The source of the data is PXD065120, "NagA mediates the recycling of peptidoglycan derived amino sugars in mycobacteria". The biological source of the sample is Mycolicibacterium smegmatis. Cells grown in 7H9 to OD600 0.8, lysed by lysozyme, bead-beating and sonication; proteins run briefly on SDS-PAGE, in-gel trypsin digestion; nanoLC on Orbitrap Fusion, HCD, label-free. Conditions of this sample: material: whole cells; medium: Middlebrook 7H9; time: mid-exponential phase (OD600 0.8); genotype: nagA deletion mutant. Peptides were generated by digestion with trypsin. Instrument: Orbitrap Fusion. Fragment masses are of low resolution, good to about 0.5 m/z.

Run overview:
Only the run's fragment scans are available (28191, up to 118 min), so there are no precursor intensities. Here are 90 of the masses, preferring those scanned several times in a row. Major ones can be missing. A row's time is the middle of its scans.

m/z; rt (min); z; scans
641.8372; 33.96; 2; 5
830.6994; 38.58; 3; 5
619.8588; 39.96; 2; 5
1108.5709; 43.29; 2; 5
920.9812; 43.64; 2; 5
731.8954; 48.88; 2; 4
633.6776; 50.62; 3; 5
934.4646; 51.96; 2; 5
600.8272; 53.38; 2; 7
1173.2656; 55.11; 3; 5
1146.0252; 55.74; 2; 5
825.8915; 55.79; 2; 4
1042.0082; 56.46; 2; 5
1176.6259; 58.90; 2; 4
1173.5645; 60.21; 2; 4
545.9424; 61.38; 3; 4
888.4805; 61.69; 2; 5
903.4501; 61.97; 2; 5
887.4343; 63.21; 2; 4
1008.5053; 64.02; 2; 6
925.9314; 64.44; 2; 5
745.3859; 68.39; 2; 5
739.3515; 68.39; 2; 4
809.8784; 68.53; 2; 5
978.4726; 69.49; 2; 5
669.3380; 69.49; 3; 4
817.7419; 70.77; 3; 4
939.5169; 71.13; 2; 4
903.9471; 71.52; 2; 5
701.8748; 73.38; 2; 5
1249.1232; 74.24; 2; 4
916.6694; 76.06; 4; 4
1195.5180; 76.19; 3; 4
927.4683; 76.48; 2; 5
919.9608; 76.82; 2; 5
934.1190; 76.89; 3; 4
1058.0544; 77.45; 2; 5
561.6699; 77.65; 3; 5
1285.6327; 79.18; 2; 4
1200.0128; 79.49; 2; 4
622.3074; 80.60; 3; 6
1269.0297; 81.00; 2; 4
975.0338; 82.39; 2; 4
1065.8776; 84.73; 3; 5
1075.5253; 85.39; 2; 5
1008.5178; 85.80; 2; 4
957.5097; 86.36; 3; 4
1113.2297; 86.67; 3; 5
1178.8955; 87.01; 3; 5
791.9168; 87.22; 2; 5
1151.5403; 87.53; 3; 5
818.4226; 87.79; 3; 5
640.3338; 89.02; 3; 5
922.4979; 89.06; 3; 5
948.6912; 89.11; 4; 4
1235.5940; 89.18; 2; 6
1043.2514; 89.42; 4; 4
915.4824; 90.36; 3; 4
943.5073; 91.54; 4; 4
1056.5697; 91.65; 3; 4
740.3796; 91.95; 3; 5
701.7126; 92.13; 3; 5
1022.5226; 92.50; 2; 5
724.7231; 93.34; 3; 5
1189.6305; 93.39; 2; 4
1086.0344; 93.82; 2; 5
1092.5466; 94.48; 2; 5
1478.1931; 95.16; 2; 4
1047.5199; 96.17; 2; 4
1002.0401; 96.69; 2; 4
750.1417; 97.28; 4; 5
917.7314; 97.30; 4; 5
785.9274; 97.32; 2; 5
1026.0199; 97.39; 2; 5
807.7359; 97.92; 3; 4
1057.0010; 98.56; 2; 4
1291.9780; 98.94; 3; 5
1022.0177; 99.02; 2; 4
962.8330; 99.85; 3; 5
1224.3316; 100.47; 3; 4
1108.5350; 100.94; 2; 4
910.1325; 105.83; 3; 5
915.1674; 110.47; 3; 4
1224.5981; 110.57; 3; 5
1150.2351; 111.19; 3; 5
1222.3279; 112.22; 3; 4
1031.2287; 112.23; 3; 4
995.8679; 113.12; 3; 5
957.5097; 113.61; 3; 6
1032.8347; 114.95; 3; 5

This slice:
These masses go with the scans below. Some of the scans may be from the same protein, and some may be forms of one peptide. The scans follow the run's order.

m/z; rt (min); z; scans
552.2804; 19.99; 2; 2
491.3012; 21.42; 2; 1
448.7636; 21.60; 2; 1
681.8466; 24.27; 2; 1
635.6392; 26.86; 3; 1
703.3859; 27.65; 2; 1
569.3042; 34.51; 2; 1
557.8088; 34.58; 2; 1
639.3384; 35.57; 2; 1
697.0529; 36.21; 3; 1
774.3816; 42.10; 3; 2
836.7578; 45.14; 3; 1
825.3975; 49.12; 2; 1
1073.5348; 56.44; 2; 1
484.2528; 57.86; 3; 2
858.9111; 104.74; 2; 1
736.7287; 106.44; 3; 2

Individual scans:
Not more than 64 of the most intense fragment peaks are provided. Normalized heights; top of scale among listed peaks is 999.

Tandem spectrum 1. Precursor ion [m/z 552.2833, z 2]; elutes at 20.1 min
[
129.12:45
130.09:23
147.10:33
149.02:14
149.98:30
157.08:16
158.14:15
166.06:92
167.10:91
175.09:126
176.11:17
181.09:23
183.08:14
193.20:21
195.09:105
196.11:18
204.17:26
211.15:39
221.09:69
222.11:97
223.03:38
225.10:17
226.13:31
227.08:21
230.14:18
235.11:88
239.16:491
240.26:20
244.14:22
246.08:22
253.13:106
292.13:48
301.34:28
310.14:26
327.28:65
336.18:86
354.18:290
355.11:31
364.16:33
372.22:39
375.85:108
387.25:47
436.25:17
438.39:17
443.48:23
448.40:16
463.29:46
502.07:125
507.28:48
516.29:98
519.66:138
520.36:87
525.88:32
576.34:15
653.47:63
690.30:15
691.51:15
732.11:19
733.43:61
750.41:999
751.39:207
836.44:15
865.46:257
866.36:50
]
Peptide call: THDPHEVLR (0.99)
Assigned peaks: 175.09 -> y1, 211.15 -> a2, 221.09 -> b2-H2O, 222.11 -> b2-NH3, 239.16 -> b2, 327.28 -> y5 2+, 336.18 -> b3-H2O, 354.18 -> b3, 355.11 -> b3 13C, 375.85 -> y6 2+, 387.25 -> y3, 502.07 -> y8 2+, 516.29 -> y4, 653.47 -> y5, 733.43 -> y6-NH3, 750.41 -> y6, 751.39 -> y6 13C, 865.46 -> y7, 866.36 -> y7 13C

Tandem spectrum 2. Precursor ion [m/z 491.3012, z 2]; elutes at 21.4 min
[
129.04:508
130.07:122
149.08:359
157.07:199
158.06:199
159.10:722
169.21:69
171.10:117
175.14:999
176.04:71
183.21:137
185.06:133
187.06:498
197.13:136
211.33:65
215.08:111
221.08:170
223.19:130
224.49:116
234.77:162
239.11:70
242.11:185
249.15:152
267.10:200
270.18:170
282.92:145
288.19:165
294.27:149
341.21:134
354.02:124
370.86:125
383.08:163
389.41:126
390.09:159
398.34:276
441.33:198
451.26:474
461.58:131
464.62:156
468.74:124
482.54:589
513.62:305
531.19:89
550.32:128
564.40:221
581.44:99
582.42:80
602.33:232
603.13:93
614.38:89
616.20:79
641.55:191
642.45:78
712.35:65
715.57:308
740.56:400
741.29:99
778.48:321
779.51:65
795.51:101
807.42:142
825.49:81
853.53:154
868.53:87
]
Peptide call: RIAAGAPAVR (0.80) / SVTLIHRR (0.10)
Assigned peaks for the leading candidate: 129.04 -> a1, 175.14 -> y1, 270.18 -> b2, 341.21 -> b3, 482.54 -> parent-H2O 2+, 513.62 -> y5, 641.55 -> y7, 642.45 -> y7 13C, 712.35 -> y8, 807.42 -> b9, 825.49 -> y9

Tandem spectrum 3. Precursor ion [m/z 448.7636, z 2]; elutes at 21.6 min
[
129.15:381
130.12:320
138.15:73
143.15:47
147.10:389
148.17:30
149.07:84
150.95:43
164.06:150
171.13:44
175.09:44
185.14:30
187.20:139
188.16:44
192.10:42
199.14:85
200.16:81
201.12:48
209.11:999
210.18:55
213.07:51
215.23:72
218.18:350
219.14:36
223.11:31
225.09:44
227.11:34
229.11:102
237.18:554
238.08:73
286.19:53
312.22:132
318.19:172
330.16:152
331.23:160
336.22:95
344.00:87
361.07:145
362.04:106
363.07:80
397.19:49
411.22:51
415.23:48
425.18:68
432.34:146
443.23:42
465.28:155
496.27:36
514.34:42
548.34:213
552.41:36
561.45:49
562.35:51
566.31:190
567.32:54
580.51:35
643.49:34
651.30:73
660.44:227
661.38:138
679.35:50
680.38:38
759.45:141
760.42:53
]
Peptide call: HVVETLAK (0.99)
Assigned peaks: 129.15 -> y1-H2O, 147.10 -> y1, 209.11 -> a2, 218.18 -> y2, 237.18 -> b2, 318.19 -> b3-H2O, 331.23 -> y3, 336.22 -> b3, 415.23 -> y4-NH3, 432.34 -> y4, 465.28 -> b4, 548.34 -> b5-H2O, 566.31 -> b5, 567.32 -> b5 13C, 643.49 -> y6-NH3, 660.44 -> y6, 679.35 -> b6, 759.45 -> y7, 760.42 -> y7 13C

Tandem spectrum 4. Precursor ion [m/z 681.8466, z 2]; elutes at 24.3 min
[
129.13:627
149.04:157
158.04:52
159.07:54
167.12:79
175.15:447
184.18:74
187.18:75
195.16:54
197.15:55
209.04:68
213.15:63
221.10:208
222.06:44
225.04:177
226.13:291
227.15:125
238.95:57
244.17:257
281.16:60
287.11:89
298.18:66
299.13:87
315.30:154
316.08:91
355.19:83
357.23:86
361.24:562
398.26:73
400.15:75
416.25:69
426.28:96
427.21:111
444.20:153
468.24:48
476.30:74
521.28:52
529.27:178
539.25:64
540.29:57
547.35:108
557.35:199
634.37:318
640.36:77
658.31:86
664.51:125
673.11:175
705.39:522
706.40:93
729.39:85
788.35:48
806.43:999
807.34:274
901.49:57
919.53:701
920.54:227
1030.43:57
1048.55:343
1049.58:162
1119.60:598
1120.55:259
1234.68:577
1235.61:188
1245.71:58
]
Peptide call: SLREATDNTATLA (0.90)
Assigned peaks: 184.18 -> b2-NH3, 357.23 -> b3, 444.20 -> b8 2+, 468.24 -> b4-H2O, 476.30 -> y5, 529.27 -> a5, 539.25 -> b5-H2O, 557.35 -> b5, 640.36 -> b6-H2O, 658.31 -> b6, 673.11 -> parent-H2O 2+, 705.39 -> y7, 706.40 -> y7 13C, 788.35 -> y8-H2O, 806.43 -> y8, 807.34 -> y8 13C, 1245.71 -> a12

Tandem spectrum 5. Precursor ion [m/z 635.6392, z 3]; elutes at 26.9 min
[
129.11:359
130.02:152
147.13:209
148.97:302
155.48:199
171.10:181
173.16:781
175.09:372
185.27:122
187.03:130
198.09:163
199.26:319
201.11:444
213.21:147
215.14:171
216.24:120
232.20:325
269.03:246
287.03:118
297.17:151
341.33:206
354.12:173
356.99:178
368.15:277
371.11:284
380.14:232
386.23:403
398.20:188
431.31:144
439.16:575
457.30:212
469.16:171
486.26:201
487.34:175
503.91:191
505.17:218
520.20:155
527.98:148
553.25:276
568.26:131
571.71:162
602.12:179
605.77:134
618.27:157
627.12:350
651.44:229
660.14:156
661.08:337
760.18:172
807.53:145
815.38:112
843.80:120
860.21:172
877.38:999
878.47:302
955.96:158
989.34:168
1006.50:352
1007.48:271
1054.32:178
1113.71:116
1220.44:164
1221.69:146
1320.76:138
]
Peptide call: AEGGTAVVTLEPC[+57.0215]NHHGR (0.99)
Assigned peaks: 173.16 -> a2, 175.09 -> y1, 185.27 -> y3 2+, 201.11 -> b2, 215.14 -> y2-NH3, 232.20 -> y2, 297.17 -> b4-H2O, 398.20 -> b5-H2O, 439.16 -> y7 2+, 469.16 -> b6-H2O, 503.91 -> y8 2+, 568.26 -> b7-H2O, 651.44 -> y11-H2O 2+, 815.38 -> y15-H2O 2+, 877.38 -> y7, 878.47 -> y7 13C, 1006.50 -> y8, 1007.48 -> y8 13C, 1220.44 -> y10

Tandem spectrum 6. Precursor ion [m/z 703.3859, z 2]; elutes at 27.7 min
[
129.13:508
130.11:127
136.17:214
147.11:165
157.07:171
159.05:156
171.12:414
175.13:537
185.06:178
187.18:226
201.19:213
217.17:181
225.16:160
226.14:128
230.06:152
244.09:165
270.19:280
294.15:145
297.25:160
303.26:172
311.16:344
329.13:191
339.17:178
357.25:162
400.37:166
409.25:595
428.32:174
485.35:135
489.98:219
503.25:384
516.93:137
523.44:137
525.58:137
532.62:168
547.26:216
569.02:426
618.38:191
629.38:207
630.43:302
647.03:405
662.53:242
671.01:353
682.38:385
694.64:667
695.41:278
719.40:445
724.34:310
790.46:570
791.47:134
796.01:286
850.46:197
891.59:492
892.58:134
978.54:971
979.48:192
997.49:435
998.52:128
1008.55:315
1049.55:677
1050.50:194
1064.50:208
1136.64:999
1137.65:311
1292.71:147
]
Peptide call: IGVSASTASESIRK (0.99)
Assigned peaks: 129.13 -> y1-H2O, 147.11 -> y1, 171.12 -> b2, 270.19 -> b3, 303.26 -> y2, 329.13 -> a4, 339.17 -> b4-H2O, 357.25 -> b4, 428.32 -> b5, 485.35 -> y4-H2O, 489.98 -> y9 2+, 503.25 -> y4, 525.58 -> y10 2+, 569.02 -> y11 2+, 618.38 -> y12 2+, 630.43 -> b13 2+, 647.03 -> y13 2+, 694.64 -> parent-H2O 2+, 719.40 -> y6, 790.46 -> y7, 791.47 -> y7 13C, 891.59 -> y8, 892.58 -> y8 13C, 978.54 -> y9, 979.48 -> y9 13C, 1049.55 -> y10, 1050.50 -> y10 13C, 1136.64 -> y11, 1137.65 -> y11 13C, 1292.71 -> y13

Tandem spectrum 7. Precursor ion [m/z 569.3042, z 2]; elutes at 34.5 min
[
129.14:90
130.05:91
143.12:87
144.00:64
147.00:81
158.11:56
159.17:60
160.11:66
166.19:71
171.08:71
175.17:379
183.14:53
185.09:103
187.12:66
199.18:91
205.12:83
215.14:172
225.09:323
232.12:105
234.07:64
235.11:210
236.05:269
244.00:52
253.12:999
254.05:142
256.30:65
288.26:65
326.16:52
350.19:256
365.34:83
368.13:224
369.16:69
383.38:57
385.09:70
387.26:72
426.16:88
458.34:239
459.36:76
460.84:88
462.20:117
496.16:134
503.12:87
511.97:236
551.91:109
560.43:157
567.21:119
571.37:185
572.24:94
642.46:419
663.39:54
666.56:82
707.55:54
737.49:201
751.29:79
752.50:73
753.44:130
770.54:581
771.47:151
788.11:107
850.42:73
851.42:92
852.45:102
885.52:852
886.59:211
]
Peptide call: DHDQAIAVLR (0.99)
Assigned peaks: 158.11 -> y1-NH3, 175.17 -> y1, 225.09 -> a2, 235.11 -> b2-H2O, 253.12 -> b2, 288.26 -> y2, 350.19 -> b3-H2O, 368.13 -> b3, 369.16 -> b3 13C, 387.26 -> y3, 458.34 -> y4, 459.36 -> y4 13C, 496.16 -> b4, 511.97 -> y9 2+, 560.43 -> parent-H2O 2+, 567.21 -> b5, 571.37 -> y5, 572.24 -> y5 13C, 642.46 -> y6, 663.39 -> b6-NH3, 751.29 -> b7, 753.44 -> y7-NH3, 770.54 -> y7, 771.47 -> y7 13C, 850.42 -> b8, 885.52 -> y8, 886.59 -> y8 13C

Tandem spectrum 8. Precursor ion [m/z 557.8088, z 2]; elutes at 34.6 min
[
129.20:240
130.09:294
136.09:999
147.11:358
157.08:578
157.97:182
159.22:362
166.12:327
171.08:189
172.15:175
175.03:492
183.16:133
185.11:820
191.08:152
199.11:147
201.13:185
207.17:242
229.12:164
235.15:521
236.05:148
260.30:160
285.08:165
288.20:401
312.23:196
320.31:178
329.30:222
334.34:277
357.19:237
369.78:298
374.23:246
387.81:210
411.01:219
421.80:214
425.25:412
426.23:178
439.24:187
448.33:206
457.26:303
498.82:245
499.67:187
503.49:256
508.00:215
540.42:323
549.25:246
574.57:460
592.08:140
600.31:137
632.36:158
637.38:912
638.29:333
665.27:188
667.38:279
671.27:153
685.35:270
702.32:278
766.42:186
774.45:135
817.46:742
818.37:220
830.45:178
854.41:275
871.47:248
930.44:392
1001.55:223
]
Peptide call: LAIDQAEQVK (0.99)
Assigned peaks: 129.20 -> y1-H2O, 130.09 -> y1-NH3, 147.11 -> y1, 157.08 -> a2, 185.11 -> b2, 229.12 -> y2-NH3, 357.19 -> y3-NH3, 374.23 -> y3, 503.49 -> y4, 574.57 -> y5, 685.35 -> y6-NH3, 702.32 -> y6, 817.46 -> y7, 818.37 -> y7 13C, 930.44 -> y8, 1001.55 -> y9

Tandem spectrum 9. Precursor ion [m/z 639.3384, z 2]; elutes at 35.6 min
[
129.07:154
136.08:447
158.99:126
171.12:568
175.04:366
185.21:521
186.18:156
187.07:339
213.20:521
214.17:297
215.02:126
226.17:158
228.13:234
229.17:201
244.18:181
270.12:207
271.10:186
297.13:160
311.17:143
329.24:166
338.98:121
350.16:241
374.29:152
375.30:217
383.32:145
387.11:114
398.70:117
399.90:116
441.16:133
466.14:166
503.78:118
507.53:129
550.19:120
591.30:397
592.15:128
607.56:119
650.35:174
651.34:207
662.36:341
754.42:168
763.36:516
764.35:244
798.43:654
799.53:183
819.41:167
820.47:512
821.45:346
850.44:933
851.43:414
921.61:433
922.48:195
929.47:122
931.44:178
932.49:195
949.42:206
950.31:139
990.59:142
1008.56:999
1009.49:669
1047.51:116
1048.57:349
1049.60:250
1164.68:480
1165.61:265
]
Compared with scan 6, this peptide measures about 128.10 Da lighter. Recurring here: that scan's b2 and b3. Shifted by that mass: that scan's y2 to 175.04 (y1 here), y4 to 375.30 (y3 here), y6 to 591.30 (y5 here), y7 to 662.36 (y6 here), y8 to 763.36 (y7 here).
Peptide call: IGVSASTASESIR (0.99)
Assigned peaks: 171.12 -> b2, 175.04 -> y1, 270.12 -> b3, 329.24 -> a4, 375.30 -> y3, 591.30 -> y5, 592.15 -> y5 13C, 662.36 -> y6, 763.36 -> y7, 764.35 -> y7 13C, 850.44 -> y8, 851.43 -> y8 13C, 921.61 -> y9, 922.48 -> y9 13C, 990.59 -> b11, 1008.56 -> y10, 1009.49 -> y10 13C, 1164.68 -> y12, 1165.61 -> y12 13C

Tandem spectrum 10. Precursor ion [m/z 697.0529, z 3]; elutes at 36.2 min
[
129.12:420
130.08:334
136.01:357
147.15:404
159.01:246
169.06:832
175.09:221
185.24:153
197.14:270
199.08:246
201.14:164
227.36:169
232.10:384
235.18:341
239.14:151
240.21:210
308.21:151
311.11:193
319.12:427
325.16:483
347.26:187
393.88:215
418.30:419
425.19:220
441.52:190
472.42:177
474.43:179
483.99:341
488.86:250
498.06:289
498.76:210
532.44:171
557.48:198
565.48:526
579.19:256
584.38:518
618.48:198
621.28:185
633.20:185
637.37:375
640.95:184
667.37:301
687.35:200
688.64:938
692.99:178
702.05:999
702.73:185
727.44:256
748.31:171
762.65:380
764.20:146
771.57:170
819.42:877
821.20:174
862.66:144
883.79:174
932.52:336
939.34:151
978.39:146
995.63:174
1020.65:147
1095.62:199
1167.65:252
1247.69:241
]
Peptide call: PVQKPHPPIYIGGASEATVK (0.99)
Assigned peaks: 129.12 -> y1-H2O, 136.01 -> immonium Y, 147.15 -> y1, 169.06 -> a2, 197.14 -> b2, 227.36 -> b4 2+, 308.21 -> b3-NH3, 325.16 -> b3, 347.26 -> y3, 418.30 -> y4, 441.52 -> b8 2+, 498.06 -> b9 2+, 532.44 -> b5-H2O, 579.19 -> b10 2+, 687.35 -> b6 or y7-H2O, 692.99 -> b13 2+ or y14-H2O 2+, 702.05 -> y14 2+, 819.42 -> y9, 932.52 -> y10, 1095.62 -> y11

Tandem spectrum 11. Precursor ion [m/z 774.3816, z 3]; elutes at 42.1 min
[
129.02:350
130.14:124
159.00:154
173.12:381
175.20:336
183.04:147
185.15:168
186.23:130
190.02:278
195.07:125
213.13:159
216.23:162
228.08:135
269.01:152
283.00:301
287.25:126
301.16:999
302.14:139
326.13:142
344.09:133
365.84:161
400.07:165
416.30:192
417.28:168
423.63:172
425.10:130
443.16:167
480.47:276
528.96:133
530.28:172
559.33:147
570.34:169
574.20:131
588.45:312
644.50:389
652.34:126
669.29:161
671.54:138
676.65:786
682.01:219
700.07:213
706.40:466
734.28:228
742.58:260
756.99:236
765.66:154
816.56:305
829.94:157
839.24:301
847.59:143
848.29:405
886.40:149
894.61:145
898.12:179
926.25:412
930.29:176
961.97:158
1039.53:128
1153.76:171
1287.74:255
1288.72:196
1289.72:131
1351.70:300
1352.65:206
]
Peptide call: DGQVAGVGGTQPTGGPHAEVM[+15.9949]ALR (0.90)
Assigned peaks: 173.12 -> b2, 175.20 -> y1, 301.16 -> b3, 400.07 -> b4, 676.65 -> y13 2+, 734.28 -> y6, 848.29 -> y17 2+, 926.25 -> y19 2+, 961.97 -> y20 2+, 1039.53 -> y9, 1153.76 -> y11, 1351.70 -> y13, 1352.65 -> y13 13C

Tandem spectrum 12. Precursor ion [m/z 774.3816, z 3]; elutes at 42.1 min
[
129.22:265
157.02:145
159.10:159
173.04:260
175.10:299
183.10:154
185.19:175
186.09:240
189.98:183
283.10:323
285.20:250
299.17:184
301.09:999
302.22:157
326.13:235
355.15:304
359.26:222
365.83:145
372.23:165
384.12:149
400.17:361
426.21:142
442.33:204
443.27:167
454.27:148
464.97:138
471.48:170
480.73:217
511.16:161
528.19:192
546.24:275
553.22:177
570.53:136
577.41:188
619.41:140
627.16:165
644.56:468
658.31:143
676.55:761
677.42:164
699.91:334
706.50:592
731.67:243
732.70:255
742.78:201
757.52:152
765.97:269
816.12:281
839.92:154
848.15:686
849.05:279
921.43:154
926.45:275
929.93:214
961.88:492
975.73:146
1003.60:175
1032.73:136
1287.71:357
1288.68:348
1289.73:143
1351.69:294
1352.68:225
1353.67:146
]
The same precursor as scan 11 and at about the same time. Recurring here: scan 11's b3, b4, y1, y13, y13 2+, y17 2+, y19 2+ and y20 2+.
Peptide call: DGQVAGVGGTQPTGGPHAEVM[+15.9949]ALR (0.90)
Assigned peaks: 173.04 -> b2, 175.10 -> y1, 283.10 -> b3-H2O, 301.09 -> b3, 359.26 -> y3, 400.17 -> b4, 454.27 -> b5-NH3, 511.16 -> b6-NH3, 528.19 -> b6, 577.41 -> y11 2+, 676.55 -> y13 2+, 848.15 -> y17 2+, 926.45 -> y19 2+, 961.88 -> y20 2+, 1351.69 -> y13, 1352.68 -> y13 13C

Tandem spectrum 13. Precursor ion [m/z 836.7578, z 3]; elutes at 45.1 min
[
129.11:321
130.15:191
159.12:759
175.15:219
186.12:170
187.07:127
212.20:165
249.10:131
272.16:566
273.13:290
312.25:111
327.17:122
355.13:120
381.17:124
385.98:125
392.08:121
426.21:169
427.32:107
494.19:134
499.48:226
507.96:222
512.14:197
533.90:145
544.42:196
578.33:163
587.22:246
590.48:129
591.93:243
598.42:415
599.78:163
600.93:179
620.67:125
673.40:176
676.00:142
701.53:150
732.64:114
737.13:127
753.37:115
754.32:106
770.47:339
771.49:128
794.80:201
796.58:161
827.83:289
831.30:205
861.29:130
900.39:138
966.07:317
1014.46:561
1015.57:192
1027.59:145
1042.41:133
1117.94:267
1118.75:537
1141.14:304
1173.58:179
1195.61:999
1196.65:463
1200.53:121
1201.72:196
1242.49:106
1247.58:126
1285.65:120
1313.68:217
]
Peptide call: VGGTRDDQANWLPAQEPEQLRK (0.90)
Assigned peaks: 129.11 -> a2 or y1-H2O, 159.12 -> immonium W, 186.12 -> a3, 385.98 -> y6 2+, 507.96 -> b10 2+, 544.42 -> y4, 591.93 -> b11-H2O 2+, 598.42 -> y10 2+, 600.93 -> b11 2+, 673.40 -> y5, 770.47 -> y6, 771.49 -> y6 13C, 900.39 -> b9, 1014.46 -> b10, 1015.57 -> b10 13C, 1027.59 -> y8, 1195.61 -> y10, 1196.65 -> y10 13C, 1200.53 -> b11, 1313.68 -> b12

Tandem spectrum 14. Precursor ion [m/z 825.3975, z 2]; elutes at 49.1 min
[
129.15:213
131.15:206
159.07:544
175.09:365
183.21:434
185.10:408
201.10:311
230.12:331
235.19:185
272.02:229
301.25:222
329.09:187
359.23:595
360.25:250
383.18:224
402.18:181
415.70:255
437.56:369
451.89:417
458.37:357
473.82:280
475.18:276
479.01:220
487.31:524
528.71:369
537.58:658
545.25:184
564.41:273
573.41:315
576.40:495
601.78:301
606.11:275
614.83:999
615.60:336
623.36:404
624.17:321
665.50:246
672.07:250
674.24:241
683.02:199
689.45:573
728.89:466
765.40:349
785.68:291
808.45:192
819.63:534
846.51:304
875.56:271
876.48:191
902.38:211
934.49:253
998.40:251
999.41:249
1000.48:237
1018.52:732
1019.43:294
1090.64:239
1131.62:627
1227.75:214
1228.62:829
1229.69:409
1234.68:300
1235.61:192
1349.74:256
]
Peptide call: SAAADGSSQWITSAAAR (0.99)
Assigned peaks: 131.15 -> a2, 175.09 -> y1, 230.12 -> b3, 301.25 -> b4, 475.18 -> y5, 576.40 -> y6, 689.45 -> y7, 875.56 -> y8, 876.48 -> y8 13C, 1090.64 -> y10, 1234.68 -> y12, 1235.61 -> y12 13C, 1349.74 -> y13

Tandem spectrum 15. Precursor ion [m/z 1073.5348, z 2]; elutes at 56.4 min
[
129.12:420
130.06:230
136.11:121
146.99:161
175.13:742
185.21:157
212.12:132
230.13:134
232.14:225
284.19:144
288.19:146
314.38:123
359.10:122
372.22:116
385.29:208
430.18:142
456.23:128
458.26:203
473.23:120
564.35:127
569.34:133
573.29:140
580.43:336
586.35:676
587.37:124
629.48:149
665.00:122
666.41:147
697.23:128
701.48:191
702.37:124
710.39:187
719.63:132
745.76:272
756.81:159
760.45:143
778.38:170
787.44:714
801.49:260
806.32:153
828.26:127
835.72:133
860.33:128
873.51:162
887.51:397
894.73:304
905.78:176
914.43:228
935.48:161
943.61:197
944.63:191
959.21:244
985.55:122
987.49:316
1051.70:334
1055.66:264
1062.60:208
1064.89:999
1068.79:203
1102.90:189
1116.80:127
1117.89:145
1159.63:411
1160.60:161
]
Peptide call: TKEVDEVADESLEDLAARR (0.99)
Assigned peaks: 175.13 -> y1, 212.12 -> b2-H2O, 230.13 -> b2, 359.10 -> b3, 385.29 -> y3-NH3, 458.26 -> b4, 473.23 -> y4, 569.34 -> y5-NH3, 573.29 -> b5, 580.43 -> y10 2+, 586.35 -> y5, 587.37 -> y5 13C, 701.48 -> y6, 702.37 -> b6, 787.44 -> y14 2+, 801.49 -> b7, 894.73 -> y16 2+, 943.61 -> y8, 959.21 -> y17 2+, 987.49 -> b9, 1064.89 -> parent-H2O 2+, 1159.63 -> y10, 1160.60 -> y10 13C

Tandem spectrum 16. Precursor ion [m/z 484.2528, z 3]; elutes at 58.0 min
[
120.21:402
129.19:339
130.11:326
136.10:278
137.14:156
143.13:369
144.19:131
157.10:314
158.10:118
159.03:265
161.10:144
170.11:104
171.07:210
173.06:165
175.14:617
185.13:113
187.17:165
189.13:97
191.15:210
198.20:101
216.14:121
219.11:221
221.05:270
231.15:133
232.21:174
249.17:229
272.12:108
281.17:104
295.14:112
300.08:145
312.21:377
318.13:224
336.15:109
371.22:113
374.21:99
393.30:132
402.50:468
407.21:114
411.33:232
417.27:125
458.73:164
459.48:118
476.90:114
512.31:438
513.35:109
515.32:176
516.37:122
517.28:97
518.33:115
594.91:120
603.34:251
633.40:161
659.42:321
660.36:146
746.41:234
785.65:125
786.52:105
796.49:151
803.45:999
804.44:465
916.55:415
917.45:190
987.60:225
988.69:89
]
Peptide call: GASTFALGSFTVHR (0.99)
Assigned peaks: 120.21 -> immonium F, 129.19 -> b2, 157.10 -> y1-H2O, 175.14 -> y1, 216.14 -> b3, 295.14 -> y2-NH3, 312.21 -> y2, 393.30 -> y3-H2O or y7-H2O 2+, 402.50 -> y7 2+, 411.33 -> y3, 458.73 -> y8 2+, 512.31 -> y4, 513.35 -> y4 13C, 659.42 -> y5, 660.36 -> y5 13C, 746.41 -> y6, 803.45 -> y7, 804.44 -> y7 13C, 916.55 -> y8, 917.45 -> y8 13C, 987.60 -> y9, 988.69 -> y9 13C

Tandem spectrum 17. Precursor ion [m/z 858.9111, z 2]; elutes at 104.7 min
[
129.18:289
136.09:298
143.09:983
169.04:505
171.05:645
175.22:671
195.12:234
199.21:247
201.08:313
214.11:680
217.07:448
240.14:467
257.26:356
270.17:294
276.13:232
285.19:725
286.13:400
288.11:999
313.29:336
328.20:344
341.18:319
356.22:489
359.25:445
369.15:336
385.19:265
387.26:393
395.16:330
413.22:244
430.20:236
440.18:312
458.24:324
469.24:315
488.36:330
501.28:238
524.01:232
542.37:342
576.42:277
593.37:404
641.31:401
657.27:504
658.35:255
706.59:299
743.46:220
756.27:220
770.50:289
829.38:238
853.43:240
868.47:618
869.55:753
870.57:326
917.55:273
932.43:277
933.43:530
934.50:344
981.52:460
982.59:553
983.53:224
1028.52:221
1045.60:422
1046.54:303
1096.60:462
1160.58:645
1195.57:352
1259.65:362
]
Peptide call: AVSEAVDQFIDM[+15.9949]FTK (0.99)
Assigned peaks: 129.18 -> y1-H2O, 143.09 -> a2, 171.05 -> b2, 240.14 -> b3-H2O, 359.25 -> a4, 387.26 -> b4, 395.16 -> y3, 430.20 -> a5, 458.24 -> b5, 542.37 -> y4, 657.27 -> y5, 658.35 -> y5 13C, 770.50 -> y6, 917.55 -> y7, 1028.52 -> y8-NH3, 1045.60 -> y8, 1046.54 -> y8 13C, 1160.58 -> y9, 1259.65 -> y10

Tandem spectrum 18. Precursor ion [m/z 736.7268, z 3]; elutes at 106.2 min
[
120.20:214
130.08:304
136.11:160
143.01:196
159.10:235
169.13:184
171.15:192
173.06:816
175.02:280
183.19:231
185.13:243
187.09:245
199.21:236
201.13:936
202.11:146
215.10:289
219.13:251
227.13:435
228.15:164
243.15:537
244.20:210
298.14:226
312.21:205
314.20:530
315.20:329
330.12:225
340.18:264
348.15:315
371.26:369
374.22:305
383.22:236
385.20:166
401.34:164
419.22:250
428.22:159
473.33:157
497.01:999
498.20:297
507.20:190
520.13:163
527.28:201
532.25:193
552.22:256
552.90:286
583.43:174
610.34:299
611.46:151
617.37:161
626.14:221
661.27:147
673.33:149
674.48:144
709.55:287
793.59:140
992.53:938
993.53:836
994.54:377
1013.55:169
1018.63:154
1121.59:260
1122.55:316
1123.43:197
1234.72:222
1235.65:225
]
Peptide call: SLLEAFAEILEPADVHVAQR (0.99)
Assigned peaks: 120.20 -> immonium F, 173.06 -> a2, 175.02 -> y1, 183.19 -> b2-H2O, 201.13 -> b2, 314.20 -> b3, 374.22 -> y3, 473.33 -> y4, 497.01 -> y9 2+, 610.34 -> y5, 611.46 -> y5 13C, 661.27 -> b6, 709.55 -> y6, 992.53 -> y9, 1121.59 -> y10, 1234.72 -> y11

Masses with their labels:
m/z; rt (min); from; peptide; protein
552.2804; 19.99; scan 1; THDPHEVLR; ribD
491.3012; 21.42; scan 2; RIAAGAPAVR (uncertain); Phosphoenolpyruvate-protein phosphotransferase (I7FCF3), if the peptide is right
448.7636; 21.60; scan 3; HVVETLAK; ispH1
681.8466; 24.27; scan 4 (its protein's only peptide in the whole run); SLREATDNTATLA; Conserved domain protein (A0QNE8) (rests on one peptide)
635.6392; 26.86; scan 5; AEGGTAVVTLEPC[+57.0215]NHHGR; ribD
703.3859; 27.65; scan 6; IGVSASTASESIRK; sirR
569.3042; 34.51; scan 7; DHDQAIAVLR; Oxidoreductase YdbC (A0QV76)
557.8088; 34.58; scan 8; LAIDQAEQVK; ribD
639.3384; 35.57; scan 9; IGVSASTASESIR; sirR
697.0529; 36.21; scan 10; PVQKPHPPIYIGGASEATVK; N5,N10-methylenetetrahydromethanopterin reductase-related protein (A0QTX2)
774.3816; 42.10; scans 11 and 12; DGQVAGVGGTQPTGGPHAEVM[+15.9949]ALR; ribD
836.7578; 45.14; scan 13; VGGTRDDQANWLPAQEPEQLRK; Oxidoreductase YdbC (A0QV76)
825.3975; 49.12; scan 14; SAAADGSSQWITSAAAR; ribD
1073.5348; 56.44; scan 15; TKEVDEVADESLEDLAARR; dUTPase (I7G7C4)
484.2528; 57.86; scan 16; GASTFALGSFTVHR; Oxidoreductase YdbC (A0QV76)
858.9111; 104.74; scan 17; AVSEAVDQFIDM[+15.9949]FTK; Phosphoenolpyruvate-protein phosphotransferase (I7FCF3)
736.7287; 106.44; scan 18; SLLEAFAEILEPADVHVAQR; recD

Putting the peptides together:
- Scans 1, 5, 8, 11, 12 and 14: 5 peptides of Riboflavin biosynthesis protein RibD (ribD, I7FD80). These scans cover residues 11-20, 37-60, 66-83, 164-180 and 249-257 of its 335 residues.
- Scans 6 and 9: 2 peptides of Manganese transport regulator (sirR, I7G0F8). These scans cover residues 41-54 of its 236 residues.
- Scans 7, 13 and 16: 3 peptides of Oxidoreductase YdbC (MSMEG_2475, A0QV76). These scans cover residues 2-15, 34-43 and 85-106 of its 284 residues.